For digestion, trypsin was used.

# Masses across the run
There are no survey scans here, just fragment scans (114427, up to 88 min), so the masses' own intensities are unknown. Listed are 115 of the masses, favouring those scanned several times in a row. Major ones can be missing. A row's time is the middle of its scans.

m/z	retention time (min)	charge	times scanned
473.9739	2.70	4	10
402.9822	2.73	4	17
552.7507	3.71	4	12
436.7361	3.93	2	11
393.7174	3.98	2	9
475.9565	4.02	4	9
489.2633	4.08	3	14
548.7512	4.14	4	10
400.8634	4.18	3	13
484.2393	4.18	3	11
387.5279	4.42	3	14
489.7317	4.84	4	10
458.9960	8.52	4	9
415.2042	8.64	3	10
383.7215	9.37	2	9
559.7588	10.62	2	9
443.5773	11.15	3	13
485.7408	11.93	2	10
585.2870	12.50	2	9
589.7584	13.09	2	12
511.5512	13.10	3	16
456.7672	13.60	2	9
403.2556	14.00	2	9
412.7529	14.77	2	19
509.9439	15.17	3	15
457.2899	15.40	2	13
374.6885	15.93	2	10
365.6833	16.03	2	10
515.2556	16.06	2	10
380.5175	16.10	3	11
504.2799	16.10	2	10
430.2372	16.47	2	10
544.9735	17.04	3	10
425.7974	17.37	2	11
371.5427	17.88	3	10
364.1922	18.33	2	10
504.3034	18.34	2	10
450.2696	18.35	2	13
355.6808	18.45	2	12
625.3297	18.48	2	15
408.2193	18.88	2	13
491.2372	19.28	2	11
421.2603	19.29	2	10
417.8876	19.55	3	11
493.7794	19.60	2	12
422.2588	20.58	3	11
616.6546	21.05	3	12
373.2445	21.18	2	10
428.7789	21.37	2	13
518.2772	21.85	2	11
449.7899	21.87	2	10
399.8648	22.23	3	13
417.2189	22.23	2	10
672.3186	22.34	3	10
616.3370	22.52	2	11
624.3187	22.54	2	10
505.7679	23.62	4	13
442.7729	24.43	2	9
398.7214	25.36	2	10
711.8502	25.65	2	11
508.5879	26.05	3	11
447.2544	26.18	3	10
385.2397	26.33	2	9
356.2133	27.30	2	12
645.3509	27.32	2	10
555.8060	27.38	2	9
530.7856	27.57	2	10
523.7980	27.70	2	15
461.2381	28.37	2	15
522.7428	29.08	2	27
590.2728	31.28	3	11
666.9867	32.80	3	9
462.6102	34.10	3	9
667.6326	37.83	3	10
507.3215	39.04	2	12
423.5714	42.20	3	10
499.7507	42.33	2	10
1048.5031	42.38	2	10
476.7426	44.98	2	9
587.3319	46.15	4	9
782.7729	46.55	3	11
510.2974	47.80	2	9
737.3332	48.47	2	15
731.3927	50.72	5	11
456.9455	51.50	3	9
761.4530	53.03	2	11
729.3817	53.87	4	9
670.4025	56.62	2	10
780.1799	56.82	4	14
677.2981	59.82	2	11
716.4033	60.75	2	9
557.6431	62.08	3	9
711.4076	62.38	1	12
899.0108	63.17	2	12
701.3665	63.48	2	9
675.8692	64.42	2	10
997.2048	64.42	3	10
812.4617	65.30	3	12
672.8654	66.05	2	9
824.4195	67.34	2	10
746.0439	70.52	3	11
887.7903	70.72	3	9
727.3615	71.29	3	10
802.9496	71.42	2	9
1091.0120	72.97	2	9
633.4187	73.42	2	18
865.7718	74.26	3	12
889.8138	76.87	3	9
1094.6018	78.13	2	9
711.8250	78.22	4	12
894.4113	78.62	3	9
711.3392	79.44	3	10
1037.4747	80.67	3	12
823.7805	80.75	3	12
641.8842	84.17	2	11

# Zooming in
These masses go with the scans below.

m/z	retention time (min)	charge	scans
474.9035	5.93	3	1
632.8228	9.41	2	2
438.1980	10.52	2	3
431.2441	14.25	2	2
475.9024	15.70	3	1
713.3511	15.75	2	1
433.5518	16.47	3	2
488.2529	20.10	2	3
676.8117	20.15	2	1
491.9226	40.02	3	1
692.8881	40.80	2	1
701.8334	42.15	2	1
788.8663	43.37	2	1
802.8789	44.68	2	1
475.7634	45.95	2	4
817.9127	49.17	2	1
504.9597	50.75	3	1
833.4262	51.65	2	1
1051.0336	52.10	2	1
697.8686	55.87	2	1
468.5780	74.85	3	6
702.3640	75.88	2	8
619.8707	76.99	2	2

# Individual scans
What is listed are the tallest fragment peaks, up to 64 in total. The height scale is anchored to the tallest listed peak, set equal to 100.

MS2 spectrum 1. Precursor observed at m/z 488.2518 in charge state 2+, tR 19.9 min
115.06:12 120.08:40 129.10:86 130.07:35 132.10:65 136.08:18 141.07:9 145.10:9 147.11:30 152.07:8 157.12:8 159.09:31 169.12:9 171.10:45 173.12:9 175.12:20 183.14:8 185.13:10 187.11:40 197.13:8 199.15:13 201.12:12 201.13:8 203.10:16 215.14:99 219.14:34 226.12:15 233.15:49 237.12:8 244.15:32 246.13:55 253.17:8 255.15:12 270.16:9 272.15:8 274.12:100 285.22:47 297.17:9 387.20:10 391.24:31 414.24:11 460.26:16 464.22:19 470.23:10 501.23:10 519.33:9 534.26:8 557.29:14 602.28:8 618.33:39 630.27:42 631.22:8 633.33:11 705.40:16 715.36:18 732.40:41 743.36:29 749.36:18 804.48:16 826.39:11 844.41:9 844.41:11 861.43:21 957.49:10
Annotation:
* 215.14 = y2-18
* 233.15 = y2
* 501.23 = b5
* 602.28 = a6
* 630.27 = b6
* 715.36 = a7
* 743.36 = b7
* 826.39 = b8-18
* 844.41 = b8
ID: ADKGEELTL [leaning]

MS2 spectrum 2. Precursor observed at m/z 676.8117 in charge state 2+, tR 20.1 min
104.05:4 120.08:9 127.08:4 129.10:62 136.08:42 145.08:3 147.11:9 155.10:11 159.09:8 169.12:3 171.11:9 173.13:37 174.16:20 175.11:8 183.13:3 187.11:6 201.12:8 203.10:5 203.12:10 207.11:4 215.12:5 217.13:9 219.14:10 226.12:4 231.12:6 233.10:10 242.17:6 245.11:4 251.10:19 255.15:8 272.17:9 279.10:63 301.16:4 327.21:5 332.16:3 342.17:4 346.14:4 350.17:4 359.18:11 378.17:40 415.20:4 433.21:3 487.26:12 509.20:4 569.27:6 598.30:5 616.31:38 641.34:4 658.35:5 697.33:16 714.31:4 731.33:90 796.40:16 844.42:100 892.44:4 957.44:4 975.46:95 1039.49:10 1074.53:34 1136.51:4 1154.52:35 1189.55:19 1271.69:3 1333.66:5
Annotation:
* 136.08 = imm Y
* 203.12 = internal VM-28
* 231.12 = internal VM
* 251.10 = a2
* 255.15 = y2-17
* 272.17 = y2
* 279.10 = b2
* 346.14 = internal DVM
* 350.17 = a3
* 378.17 = b3
* 487.26 = y4
* 509.20 = b4
* 598.30 = y5-18
* 616.31 = y5
* 714.31 = y6-17
* 731.33 = y6
* 844.42 = y7
* 957.44 = y8-18
* 975.46 = y8
* 1074.53 = y9
* 1189.55 = y10
ID: YDVMIDEQSPR [confident]

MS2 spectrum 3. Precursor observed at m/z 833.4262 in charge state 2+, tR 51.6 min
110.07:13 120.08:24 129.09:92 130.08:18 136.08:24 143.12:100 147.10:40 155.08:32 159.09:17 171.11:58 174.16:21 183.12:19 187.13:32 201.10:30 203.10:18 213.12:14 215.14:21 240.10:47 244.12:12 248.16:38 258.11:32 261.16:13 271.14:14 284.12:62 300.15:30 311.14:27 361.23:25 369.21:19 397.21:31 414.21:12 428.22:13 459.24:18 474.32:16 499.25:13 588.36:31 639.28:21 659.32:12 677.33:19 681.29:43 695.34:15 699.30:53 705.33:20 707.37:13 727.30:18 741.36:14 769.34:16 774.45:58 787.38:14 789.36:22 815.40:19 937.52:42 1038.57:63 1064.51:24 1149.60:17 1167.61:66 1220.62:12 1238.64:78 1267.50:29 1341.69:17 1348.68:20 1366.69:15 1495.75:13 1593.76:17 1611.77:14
Annotation:
* 136.08 = imm Y
* 143.12 = a2
* 171.11 = b2
* 248.16 = y2
* 300.15 = b3
* 414.21 = internal WNL
* 428.22 = b4
* 474.32 = y4
* 499.25 = b5
* 588.36 = y5
* 774.45 = y6
* 937.52 = y7
* 1038.57 = y8
* 1149.60 = y9-18
* 1167.61 = y9
* 1220.62 = y10-18
* 1238.64 = y10
* 1348.68 = y11-18
* 1366.69 = y11
* 1495.75 = y12
ID: AVEQAETYWNLITK [confident]

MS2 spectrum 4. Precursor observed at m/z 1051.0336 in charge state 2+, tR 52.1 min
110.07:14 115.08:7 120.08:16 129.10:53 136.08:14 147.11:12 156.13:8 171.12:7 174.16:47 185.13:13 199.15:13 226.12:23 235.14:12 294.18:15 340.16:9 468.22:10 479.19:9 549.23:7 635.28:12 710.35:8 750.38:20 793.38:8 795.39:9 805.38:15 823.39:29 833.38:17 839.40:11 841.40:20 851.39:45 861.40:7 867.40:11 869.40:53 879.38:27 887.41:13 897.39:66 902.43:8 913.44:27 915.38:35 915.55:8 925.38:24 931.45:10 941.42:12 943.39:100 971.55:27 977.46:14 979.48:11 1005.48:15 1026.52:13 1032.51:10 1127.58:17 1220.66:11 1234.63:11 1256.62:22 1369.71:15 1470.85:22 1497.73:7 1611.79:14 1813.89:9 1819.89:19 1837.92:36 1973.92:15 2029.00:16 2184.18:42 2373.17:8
Annotation:
* 120.08 = imm F
* 129.10 = y1-18
* 136.08 = imm Y
* 147.11 = y1
* 294.18 = y2
* 750.38 = y7
* 913.44 = y8
* 1026.52 = y9
* 1127.58 = y10
* 1256.62 = y11
* 1369.71 = y12
* 1497.73 = y13
* 1611.79 = y14
* 1819.89 = y16-17
ID: YVPQNQLETLYGGNLDFK picked at isotope +2 [confident]

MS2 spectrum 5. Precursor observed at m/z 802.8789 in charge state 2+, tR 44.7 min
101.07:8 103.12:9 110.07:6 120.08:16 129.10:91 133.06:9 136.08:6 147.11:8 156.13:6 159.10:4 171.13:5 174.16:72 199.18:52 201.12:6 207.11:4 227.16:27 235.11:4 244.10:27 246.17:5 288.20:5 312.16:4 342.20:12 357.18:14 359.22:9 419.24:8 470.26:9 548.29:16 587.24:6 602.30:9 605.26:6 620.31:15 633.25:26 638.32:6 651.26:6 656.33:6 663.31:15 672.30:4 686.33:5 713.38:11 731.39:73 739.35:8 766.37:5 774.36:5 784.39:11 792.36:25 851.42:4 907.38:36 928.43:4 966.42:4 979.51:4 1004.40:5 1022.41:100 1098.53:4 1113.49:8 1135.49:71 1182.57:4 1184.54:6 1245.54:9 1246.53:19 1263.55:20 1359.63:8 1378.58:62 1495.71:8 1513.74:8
Annotation:
* 101.07 = imm Q
* 199.18 = a2
* 342.20 = b3
* 357.18 = internal LDQ
* 419.24 = y3
* 470.26 = b4
* 548.29 = y4
* 663.31 = y5
* 792.36 = y6
* 907.38 = y7
* 1004.40 = y8-18
* 1022.41 = y8
* 1135.49 = y9
* 1245.54 = y10-18
* 1246.53 = y10-17
* 1263.55 = y10
* 1378.58 = y11
ID: LLDQLDDEDEMLR [confident]

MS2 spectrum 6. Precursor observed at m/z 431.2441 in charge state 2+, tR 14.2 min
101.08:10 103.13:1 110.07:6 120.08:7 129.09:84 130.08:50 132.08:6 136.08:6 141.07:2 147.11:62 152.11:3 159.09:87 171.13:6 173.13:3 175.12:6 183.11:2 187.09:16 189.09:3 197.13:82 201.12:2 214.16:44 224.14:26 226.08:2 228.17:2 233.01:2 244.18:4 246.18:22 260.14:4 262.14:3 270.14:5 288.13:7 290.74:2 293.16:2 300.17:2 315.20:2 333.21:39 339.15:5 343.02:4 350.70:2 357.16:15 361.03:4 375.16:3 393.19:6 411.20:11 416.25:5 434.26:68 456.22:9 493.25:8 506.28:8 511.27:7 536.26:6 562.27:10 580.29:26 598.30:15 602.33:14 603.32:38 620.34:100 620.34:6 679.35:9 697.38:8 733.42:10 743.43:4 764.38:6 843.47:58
Annotation:
* 147.11 = y1
* 159.09 = imm W
* 189.09 = internal TS
* 214.16 = a2
* 224.14 = b2-18
* 228.17 = y2-18
* 246.18 = y2
* 260.14 = internal WT-28
* 288.13 = internal WT
* 300.17 = internal IW
* 315.20 = y3-18
* 333.21 = y3
* 357.16 = internal WTS-18
* 375.16 = internal WTS
* 411.20 = b3-17
* 416.25 = y4-18
* 434.26 = y4
* 511.27 = b4-18
* 598.30 = b5-18
* 602.33 = y5-18
* 603.32 = y5-17
* 620.34 = y5
* 733.42 = y6
ID: QIWTSVK [confident]

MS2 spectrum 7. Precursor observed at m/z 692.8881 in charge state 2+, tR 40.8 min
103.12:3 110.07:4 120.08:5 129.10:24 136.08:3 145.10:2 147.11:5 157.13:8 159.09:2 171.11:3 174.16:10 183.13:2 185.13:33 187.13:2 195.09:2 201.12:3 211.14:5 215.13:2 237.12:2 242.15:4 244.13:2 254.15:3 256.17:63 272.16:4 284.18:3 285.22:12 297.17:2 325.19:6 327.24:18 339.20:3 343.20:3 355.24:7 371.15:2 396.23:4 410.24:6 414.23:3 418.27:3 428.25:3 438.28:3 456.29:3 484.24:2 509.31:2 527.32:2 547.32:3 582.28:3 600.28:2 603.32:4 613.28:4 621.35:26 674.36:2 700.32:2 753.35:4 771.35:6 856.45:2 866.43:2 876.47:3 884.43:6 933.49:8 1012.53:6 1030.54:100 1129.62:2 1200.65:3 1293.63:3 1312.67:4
Annotation:
* 129.10 = y1-18
* 147.11 = y1
* 157.13 = a2
* 171.11 = internal AV
* 185.13 = b2
* 242.15 = internal AAV
* 254.15 = internal VPG
* 256.17 = b3
* 272.16 = internal SAL
* 325.19 = internal AVPG
* 327.24 = a4
* 339.20 = internal AAVP
* 355.24 = b4
* 371.15 = internal PGSE
* 418.27 = y4
* 484.24 = internal PGSEL
* 509.31 = b6
* 547.32 = y5
* 613.28 = internal PGSELE
* 876.47 = y8
* 933.49 = y9
* 1012.53 = y10-18
* 1030.54 = y10
* 1129.62 = y11
* 1200.65 = y12
ID: LAAVPGSELESALK [confident]

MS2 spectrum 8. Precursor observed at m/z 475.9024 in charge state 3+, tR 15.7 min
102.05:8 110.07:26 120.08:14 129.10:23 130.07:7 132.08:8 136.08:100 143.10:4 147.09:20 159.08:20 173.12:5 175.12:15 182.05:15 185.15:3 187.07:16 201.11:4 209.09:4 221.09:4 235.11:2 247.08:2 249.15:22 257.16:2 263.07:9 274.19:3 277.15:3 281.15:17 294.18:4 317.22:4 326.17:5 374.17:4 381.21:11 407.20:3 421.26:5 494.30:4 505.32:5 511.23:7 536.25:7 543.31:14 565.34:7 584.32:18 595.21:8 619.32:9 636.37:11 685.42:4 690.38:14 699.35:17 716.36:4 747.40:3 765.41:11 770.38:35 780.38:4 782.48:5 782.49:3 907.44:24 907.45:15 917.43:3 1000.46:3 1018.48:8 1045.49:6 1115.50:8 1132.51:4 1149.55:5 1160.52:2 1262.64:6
Annotation:
* 110.07 = imm H
* 120.08 = imm F
* 136.08 = imm Y
* 175.12 = y1
* 257.16 = y2-17
* 274.19 = y2
* 374.17 = b3-17
* 421.26 = y3
* 584.32 = y4
* 699.35 = y5
* 770.38 = y6
* 907.44 = y7
* 1018.48 = y8-17
* 1132.51 = y9-17
* 1149.55 = y9
* 1262.64 = y10
ID: YLNQHADYFVR [confident]

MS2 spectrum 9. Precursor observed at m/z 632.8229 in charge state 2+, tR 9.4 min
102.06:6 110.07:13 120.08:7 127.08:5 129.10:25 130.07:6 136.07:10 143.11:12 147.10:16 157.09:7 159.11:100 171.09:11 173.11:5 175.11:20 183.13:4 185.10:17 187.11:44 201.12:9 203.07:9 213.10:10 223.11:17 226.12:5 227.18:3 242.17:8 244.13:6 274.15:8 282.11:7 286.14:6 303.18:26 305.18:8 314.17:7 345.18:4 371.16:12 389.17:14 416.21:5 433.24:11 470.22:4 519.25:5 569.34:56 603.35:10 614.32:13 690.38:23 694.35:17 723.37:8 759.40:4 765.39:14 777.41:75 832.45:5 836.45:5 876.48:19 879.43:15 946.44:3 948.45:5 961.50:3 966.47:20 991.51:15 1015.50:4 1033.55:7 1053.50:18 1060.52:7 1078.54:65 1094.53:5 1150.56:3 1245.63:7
Annotation:
* 159.11 = a2
* 187.11 = b2
* 201.12 = y2-17
* 305.18 = y3
* 345.18 = internal VSSA
* 371.16 = b4-18
* 389.17 = b4
* 416.21 = y4-17
* 433.24 = y4
* 470.22 = b5-18
* 603.35 = y6
* 690.38 = y7
* 759.40 = y8-18
* 777.41 = y8
* 876.48 = y9
* 991.51 = y10
* 1060.52 = y11-18
* 1078.54 = y11
ID: SVSDVSSAVQSAK [confident]

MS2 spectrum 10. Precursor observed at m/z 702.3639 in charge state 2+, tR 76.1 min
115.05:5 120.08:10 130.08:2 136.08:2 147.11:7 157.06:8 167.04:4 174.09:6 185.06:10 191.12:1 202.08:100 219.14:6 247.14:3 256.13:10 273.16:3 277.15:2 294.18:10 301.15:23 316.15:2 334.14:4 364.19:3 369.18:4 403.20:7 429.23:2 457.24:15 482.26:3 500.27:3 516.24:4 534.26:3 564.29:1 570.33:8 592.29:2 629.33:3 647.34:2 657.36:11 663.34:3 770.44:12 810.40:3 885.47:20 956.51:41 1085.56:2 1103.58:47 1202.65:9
Annotation:
* 120.08 = imm F
* 136.08 = imm Y
* 147.11 = y1
* 174.09 = a2
* 202.08 = b2
* 247.14 = internal VF
* 273.16 = a3
* 277.15 = y2-17
* 294.18 = y2
* 301.15 = b3
* 316.15 = internal DLS
* 334.14 = internal FAD
* 364.19 = internal SLY
* 457.24 = y3
* 570.33 = y4
* 657.36 = y5
* 770.44 = y6
* 885.47 = y7
* 956.51 = y8
* 1085.56 = y9-18
* 1103.58 = y9
* 1202.65 = y10
ID: SNVFADLSLYFK [confident]

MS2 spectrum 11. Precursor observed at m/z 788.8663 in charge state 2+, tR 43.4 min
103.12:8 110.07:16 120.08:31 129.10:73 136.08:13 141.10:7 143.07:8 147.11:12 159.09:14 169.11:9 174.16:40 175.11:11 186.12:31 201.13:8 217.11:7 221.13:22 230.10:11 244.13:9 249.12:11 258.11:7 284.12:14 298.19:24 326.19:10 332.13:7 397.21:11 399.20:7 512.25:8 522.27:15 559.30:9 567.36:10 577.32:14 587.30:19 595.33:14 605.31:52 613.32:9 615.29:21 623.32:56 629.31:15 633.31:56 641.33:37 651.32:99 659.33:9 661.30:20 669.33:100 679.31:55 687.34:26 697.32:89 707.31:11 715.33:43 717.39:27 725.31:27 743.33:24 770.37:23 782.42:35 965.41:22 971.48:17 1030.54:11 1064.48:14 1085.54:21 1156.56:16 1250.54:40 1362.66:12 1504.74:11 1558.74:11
Annotation:
* 110.07 = imm H
* 120.08 = imm F
* 159.09 = imm W
* 175.11 = y1
* 332.13 = b3-18
* 399.20 = y3
* 605.31 = y11-18^2+
* 629.31 = y5
* 679.31 = y12-17^2+
* 971.48 = y8
* 1085.54 = y9
* 1156.56 = y10
ID: DSFAANWGVMVSHR [leaning]

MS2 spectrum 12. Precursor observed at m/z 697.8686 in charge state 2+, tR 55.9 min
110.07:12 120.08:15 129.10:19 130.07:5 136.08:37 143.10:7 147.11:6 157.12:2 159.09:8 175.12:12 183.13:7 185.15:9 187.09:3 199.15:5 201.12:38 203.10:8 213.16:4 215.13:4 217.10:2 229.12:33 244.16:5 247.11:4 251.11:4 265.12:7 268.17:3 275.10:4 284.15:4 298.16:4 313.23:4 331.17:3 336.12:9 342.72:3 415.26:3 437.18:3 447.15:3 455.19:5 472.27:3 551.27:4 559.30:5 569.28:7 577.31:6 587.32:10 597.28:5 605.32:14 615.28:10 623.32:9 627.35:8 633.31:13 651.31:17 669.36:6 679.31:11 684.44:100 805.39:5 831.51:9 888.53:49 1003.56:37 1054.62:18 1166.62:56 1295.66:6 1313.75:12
Annotation:
* 120.08 = imm F
* 136.08 = imm Y
* 175.12 = y1
* 201.12 = a2
* 213.16 = internal LV
* 229.12 = b2
* 336.12 = internal YDG
* 342.72 = y6^2+
* 684.44 = y6
* 831.51 = y7
* 888.53 = y8
* 1003.56 = y9
* 1166.62 = y10
* 1295.66 = y11
ID: VEYDGFPSLLVR [confident]

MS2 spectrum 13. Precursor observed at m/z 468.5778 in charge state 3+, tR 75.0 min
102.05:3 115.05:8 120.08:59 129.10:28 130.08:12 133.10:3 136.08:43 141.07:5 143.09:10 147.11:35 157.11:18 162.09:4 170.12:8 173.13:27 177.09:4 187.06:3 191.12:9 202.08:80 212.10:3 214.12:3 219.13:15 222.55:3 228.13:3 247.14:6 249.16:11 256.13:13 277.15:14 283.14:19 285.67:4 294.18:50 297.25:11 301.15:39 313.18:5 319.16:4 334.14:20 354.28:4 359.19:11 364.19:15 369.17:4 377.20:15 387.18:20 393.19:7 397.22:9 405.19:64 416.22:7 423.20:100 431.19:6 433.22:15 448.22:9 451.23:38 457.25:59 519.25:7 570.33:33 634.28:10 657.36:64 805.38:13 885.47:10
Same neutral mass as scan 10, in a different charge state. Shared peaks include that scan's b2, b3, y1, y2, y3, y4, y5 and y7.
Annotation:
* 120.08 = imm F
* 129.10 = y1-18
* 136.08 = imm Y
* 147.11 = y1
* 202.08 = b2
* 214.12 = internal NV
* 247.14 = internal VF
* 277.15 = y2-17
* 283.14 = b3-18
* 285.67 = y4^2+
* 294.18 = y2
* 301.15 = b3
* 334.14 = internal FAD
* 364.19 = internal SLY
* 431.19 = b4-17
* 448.22 = b4
* 457.25 = y3
* 519.25 = b5
* 570.33 = y4
* 634.28 = b6
* 657.36 = y5
* 885.47 = y7
ID: SNVFADLSLYFK [confident]

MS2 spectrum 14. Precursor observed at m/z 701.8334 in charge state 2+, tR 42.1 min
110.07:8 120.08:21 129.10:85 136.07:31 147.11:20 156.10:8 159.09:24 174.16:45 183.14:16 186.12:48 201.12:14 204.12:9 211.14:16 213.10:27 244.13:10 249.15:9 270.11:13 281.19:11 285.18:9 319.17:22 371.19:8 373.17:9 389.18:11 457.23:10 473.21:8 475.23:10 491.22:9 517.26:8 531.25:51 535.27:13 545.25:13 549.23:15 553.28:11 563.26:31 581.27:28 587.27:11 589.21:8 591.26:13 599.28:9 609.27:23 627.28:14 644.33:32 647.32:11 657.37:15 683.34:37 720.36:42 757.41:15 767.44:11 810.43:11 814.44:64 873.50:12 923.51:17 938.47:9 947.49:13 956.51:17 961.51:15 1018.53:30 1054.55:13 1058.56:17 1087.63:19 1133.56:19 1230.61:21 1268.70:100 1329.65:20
Annotation:
* 120.08 = imm F
* 319.17 = y3
* 531.25 = y5
* 589.21 = b6
* 644.33 = y6
* 757.41 = y7
* 814.44 = y8
* 961.51 = y9
* 1018.53 = y10
* 1133.56 = y11
* 1230.61 = y12
ID: GDPDGFGLLPDGSR [confident]

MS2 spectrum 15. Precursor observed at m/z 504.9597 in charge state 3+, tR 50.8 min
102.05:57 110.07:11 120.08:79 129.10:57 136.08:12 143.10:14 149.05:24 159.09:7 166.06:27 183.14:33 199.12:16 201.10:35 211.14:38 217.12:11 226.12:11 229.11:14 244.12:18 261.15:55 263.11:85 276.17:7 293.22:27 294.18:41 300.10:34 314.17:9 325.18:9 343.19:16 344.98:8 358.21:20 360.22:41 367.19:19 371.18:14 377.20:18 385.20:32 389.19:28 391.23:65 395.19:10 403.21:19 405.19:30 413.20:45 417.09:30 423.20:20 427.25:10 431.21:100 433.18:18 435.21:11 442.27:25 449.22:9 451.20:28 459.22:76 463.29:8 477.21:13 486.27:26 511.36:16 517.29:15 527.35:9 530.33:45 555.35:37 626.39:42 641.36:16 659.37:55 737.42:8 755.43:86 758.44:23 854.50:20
Annotation:
* 102.05 = imm E
* 129.10 = y1-18
* 244.12 = y2-17
* 261.15 = y2
* 314.17 = internal AEL
* 343.19 = y3-17
* 360.22 = y3
* 427.25 = internal AELL
* 442.27 = b4
* 527.35 = a5
* 530.33 = y5
* 555.35 = b5
* 626.39 = b6
* 641.36 = y6-18
* 659.37 = y6
* 737.42 = b7-18
* 755.43 = b7
* 758.44 = y7
* 854.50 = b8
ID: KAELLAEVEAVVNK [confident]

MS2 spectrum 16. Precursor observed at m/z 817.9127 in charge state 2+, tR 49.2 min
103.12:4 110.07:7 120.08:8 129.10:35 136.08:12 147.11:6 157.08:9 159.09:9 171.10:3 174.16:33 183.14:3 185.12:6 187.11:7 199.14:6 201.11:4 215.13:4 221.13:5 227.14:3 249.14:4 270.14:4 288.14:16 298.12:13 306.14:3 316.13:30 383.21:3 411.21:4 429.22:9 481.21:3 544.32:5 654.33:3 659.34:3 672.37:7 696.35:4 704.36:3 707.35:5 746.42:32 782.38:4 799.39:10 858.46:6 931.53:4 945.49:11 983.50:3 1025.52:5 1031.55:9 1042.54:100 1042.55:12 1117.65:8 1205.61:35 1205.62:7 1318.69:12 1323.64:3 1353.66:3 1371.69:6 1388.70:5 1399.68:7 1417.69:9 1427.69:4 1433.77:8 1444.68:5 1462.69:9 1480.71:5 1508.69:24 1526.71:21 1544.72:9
Annotation:
* 136.08 = imm Y
* 159.09 = imm W
* 288.14 = a2
* 298.12 = b2-18
* 316.13 = b2
* 411.21 = b3-18
* 429.22 = b3
* 544.32 = y5
* 672.37 = y6
* 858.46 = y7
* 945.49 = y8
* 1025.52 = y9-17
* 1042.54 = y9
* 1205.61 = y10
* 1318.69 = y11
ID: EWIYPSWQGNVVR picked at isotope +1 [confident]

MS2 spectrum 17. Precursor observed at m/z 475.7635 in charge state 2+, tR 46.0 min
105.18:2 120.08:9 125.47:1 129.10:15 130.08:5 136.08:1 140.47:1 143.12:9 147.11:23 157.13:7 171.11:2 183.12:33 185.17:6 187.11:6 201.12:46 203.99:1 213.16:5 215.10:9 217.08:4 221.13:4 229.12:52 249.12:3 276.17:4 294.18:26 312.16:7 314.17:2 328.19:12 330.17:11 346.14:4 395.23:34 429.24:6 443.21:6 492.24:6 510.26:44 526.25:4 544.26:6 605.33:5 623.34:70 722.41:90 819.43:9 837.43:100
Annotation:
* 120.08 = imm F
* 129.10 = y1-18
* 147.11 = y1
* 185.17 = internal VL-28
* 187.11 = internal DV-28
* 201.12 = a2
* 213.16 = internal VL
* 215.10 = internal DV
* 217.08 = internal DT
* 221.13 = internal TF-28
* 229.12 = b2
* 249.12 = internal TF
* 276.17 = y2-18
* 294.18 = y2
* 312.16 = internal LDT-18
* 328.19 = b3
* 330.17 = internal LDT
* 395.23 = y3
* 429.24 = internal VLDT
* 443.21 = internal DVLD
* 492.24 = y4-18
* 510.26 = y4
* 605.33 = y5-18
* 623.34 = y5
* 722.41 = y6
* 819.43 = y7-18
* 837.43 = y7
ID: LDVLDTFK [confident]

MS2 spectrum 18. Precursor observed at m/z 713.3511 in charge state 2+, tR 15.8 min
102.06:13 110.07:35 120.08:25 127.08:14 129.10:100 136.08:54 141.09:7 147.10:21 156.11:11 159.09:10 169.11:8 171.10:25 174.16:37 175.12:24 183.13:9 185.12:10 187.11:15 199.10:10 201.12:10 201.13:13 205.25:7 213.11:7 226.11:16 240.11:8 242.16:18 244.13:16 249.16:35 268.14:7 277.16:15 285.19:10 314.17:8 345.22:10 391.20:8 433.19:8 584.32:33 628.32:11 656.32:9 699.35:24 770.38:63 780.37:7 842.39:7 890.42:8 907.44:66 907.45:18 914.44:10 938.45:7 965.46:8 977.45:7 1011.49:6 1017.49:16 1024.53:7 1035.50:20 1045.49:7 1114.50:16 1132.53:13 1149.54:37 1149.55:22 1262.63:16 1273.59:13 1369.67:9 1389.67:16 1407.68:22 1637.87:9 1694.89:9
The same neutral mass as scan 8, in a different charge state and at about the same time. Recurring here: that scan's y1, y4, y5, y6, y7, y9 and y10.
Annotation:
* 110.07 = imm H
* 120.08 = imm F
* 136.08 = imm Y
* 175.12 = y1
* 249.16 = a2
* 277.16 = b2
* 391.20 = b3
* 584.32 = y4
* 656.32 = b5
* 699.35 = y5
* 770.38 = y6
* 842.39 = b7
* 890.42 = y7-17
* 907.44 = y7
* 1017.49 = y8-18
* 1035.50 = y8
* 1132.53 = y9-17
* 1149.54 = y9
* 1262.63 = y10
ID: YLNQHADYFVR [confident]

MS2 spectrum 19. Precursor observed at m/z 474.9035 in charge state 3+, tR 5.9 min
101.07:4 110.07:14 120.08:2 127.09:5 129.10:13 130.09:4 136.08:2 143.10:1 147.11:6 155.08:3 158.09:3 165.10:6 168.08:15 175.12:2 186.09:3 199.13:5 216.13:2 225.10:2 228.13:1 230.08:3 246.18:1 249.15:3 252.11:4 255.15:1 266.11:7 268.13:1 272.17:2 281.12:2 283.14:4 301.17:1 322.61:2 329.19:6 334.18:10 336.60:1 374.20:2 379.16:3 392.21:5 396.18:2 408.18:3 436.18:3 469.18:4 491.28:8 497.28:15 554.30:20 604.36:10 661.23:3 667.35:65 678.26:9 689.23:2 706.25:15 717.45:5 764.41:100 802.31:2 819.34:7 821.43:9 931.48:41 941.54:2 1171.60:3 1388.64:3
Annotation:
* 110.07 = imm H
* 130.09 = y1-17
* 147.11 = y1
* 216.13 = y2-18
* 252.11 = b2
* 374.20 = y4-18
* 392.21 = y4
* 491.28 = y5
* 604.36 = y6
* 678.26 = a6
* 689.23 = b6-17
* 706.25 = b6
* 717.45 = y7
* 802.31 = b7-17
* 819.34 = b7
* 941.54 = y9
* 1171.60 = y11
ID: NHDDSHLIVGTSK [confident]

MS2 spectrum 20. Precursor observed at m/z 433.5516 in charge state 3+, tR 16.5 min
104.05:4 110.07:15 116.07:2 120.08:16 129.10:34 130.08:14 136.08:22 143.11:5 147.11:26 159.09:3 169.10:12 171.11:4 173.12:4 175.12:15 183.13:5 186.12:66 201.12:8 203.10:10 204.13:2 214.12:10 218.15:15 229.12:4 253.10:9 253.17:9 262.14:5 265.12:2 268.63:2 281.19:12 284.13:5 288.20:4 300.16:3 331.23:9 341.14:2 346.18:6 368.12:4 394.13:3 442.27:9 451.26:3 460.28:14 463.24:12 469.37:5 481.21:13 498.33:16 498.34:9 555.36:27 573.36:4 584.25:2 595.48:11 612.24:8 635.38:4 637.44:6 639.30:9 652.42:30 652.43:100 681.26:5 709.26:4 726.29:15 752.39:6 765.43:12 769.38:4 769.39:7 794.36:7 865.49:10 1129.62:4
Annotation:
* 104.05 = imm M
* 110.07 = imm H
* 147.11 = y1
* 201.12 = a2
* 218.15 = y2
* 229.12 = b2
* 331.23 = y3
* 368.12 = internal DHD
* 442.27 = y4-18
* 460.28 = y4
* 481.21 = b4
* 573.36 = y5
* 584.25 = a5
* 612.24 = b5
* 709.26 = b6-17
* 726.29 = b6
ID: IDHDMNIELAK [confident]

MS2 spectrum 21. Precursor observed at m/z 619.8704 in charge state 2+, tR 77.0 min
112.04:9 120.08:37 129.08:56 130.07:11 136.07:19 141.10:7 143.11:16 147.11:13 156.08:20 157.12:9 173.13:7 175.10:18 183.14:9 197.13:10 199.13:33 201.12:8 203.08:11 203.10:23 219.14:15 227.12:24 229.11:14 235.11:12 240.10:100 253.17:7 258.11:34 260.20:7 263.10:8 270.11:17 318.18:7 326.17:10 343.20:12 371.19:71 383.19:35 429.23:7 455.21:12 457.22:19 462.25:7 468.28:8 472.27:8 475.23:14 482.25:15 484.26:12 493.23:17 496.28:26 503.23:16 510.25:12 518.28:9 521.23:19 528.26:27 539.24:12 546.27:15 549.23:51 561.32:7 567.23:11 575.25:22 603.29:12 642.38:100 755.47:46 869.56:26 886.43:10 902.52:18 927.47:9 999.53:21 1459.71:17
Annotation:
* 147.11 = y1
* 240.10 = b2-18
* 258.11 = b2
* 260.20 = y2
* 270.11 = internal PGD
* 343.20 = a3
* 371.19 = b3
* 383.19 = internal LPGD
* 496.28 = internal PGDLI
* 642.38 = y6
* 755.47 = y7
ID: (+42.01)-SQLLLPGDLIK [leaning]

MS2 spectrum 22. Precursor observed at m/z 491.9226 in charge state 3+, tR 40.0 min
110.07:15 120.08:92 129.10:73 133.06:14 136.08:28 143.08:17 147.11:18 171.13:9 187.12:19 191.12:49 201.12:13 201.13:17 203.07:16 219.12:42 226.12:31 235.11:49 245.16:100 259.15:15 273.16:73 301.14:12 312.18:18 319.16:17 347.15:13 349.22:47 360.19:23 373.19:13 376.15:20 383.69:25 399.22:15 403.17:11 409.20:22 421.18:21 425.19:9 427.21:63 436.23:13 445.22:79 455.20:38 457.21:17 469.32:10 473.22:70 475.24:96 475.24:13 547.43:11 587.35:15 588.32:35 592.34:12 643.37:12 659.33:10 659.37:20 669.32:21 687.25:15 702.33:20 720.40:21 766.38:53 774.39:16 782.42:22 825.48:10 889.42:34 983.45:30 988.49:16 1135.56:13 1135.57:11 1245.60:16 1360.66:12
Annotation:
* 110.07 = imm H
* 120.08 = imm F
* 136.08 = imm Y
* 312.18 = y2
* 475.24 = y3
* 588.32 = y4
* 659.37 = y5
* 774.39 = y6
* 889.42 = y7
* 988.49 = y8
* 1135.56 = y9
* 1245.60 = y10-18
* 1360.66 = y11
ID: LPQFVDDAIYHR [confident]

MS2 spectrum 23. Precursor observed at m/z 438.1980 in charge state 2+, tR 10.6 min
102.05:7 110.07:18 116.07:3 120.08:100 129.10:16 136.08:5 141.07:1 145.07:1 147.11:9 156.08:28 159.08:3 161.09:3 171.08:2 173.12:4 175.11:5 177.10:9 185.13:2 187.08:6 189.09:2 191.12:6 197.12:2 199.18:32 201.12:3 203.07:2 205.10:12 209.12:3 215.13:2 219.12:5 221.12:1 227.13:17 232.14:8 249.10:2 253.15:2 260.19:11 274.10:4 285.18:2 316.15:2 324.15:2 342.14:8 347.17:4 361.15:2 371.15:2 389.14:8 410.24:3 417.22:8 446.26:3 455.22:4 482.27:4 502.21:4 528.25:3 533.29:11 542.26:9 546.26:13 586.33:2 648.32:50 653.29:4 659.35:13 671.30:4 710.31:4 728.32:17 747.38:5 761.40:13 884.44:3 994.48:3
Annotation:
* 102.05 = imm E
* 110.07 = imm H
* 120.08 = imm F
* 156.08 = y1
* 177.10 = a2
* 205.10 = b2
* 274.10 = internal GES
* 316.15 = internal SLD
* 342.14 = y3
* 455.22 = y4
* 542.26 = y5
* 653.29 = y6-18
* 671.30 = y6
* 710.31 = y7-18
* 728.32 = y7
ID: FGESLDAH [confident]

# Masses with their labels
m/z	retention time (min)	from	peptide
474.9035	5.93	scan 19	NHDDSHLIVGTSK
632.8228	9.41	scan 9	SVSDVSSAVQSAK
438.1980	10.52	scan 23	FGESLDAH
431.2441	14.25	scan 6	QIWTSVK
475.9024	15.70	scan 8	YLNQHADYFVR
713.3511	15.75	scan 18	YLNQHADYFVR
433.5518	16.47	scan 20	IDHDMNIELAK
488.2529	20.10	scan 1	ADKGEELTL (uncertain)
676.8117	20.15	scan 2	YDVMIDEQSPR
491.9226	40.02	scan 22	LPQFVDDAIYHR
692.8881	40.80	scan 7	LAAVPGSELESALK
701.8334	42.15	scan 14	GDPDGFGLLPDGSR
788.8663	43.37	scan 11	DSFAANWGVMVSHR (uncertain)
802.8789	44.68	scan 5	LLDQLDDEDEMLR
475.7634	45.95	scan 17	LDVLDTFK
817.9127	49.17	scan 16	EWIYPSWQGNVVR picked at isotope +1
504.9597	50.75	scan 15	KAELLAEVEAVVNK
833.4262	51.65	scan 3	AVEQAETYWNLITK
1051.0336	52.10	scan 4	YVPQNQLETLYGGNLDFK picked at isotope +2
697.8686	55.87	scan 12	VEYDGFPSLLVR
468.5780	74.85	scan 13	SNVFADLSLYFK
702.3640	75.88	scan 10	SNVFADLSLYFK
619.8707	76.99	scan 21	(+42.01)-SQLLLPGDLIK (uncertain)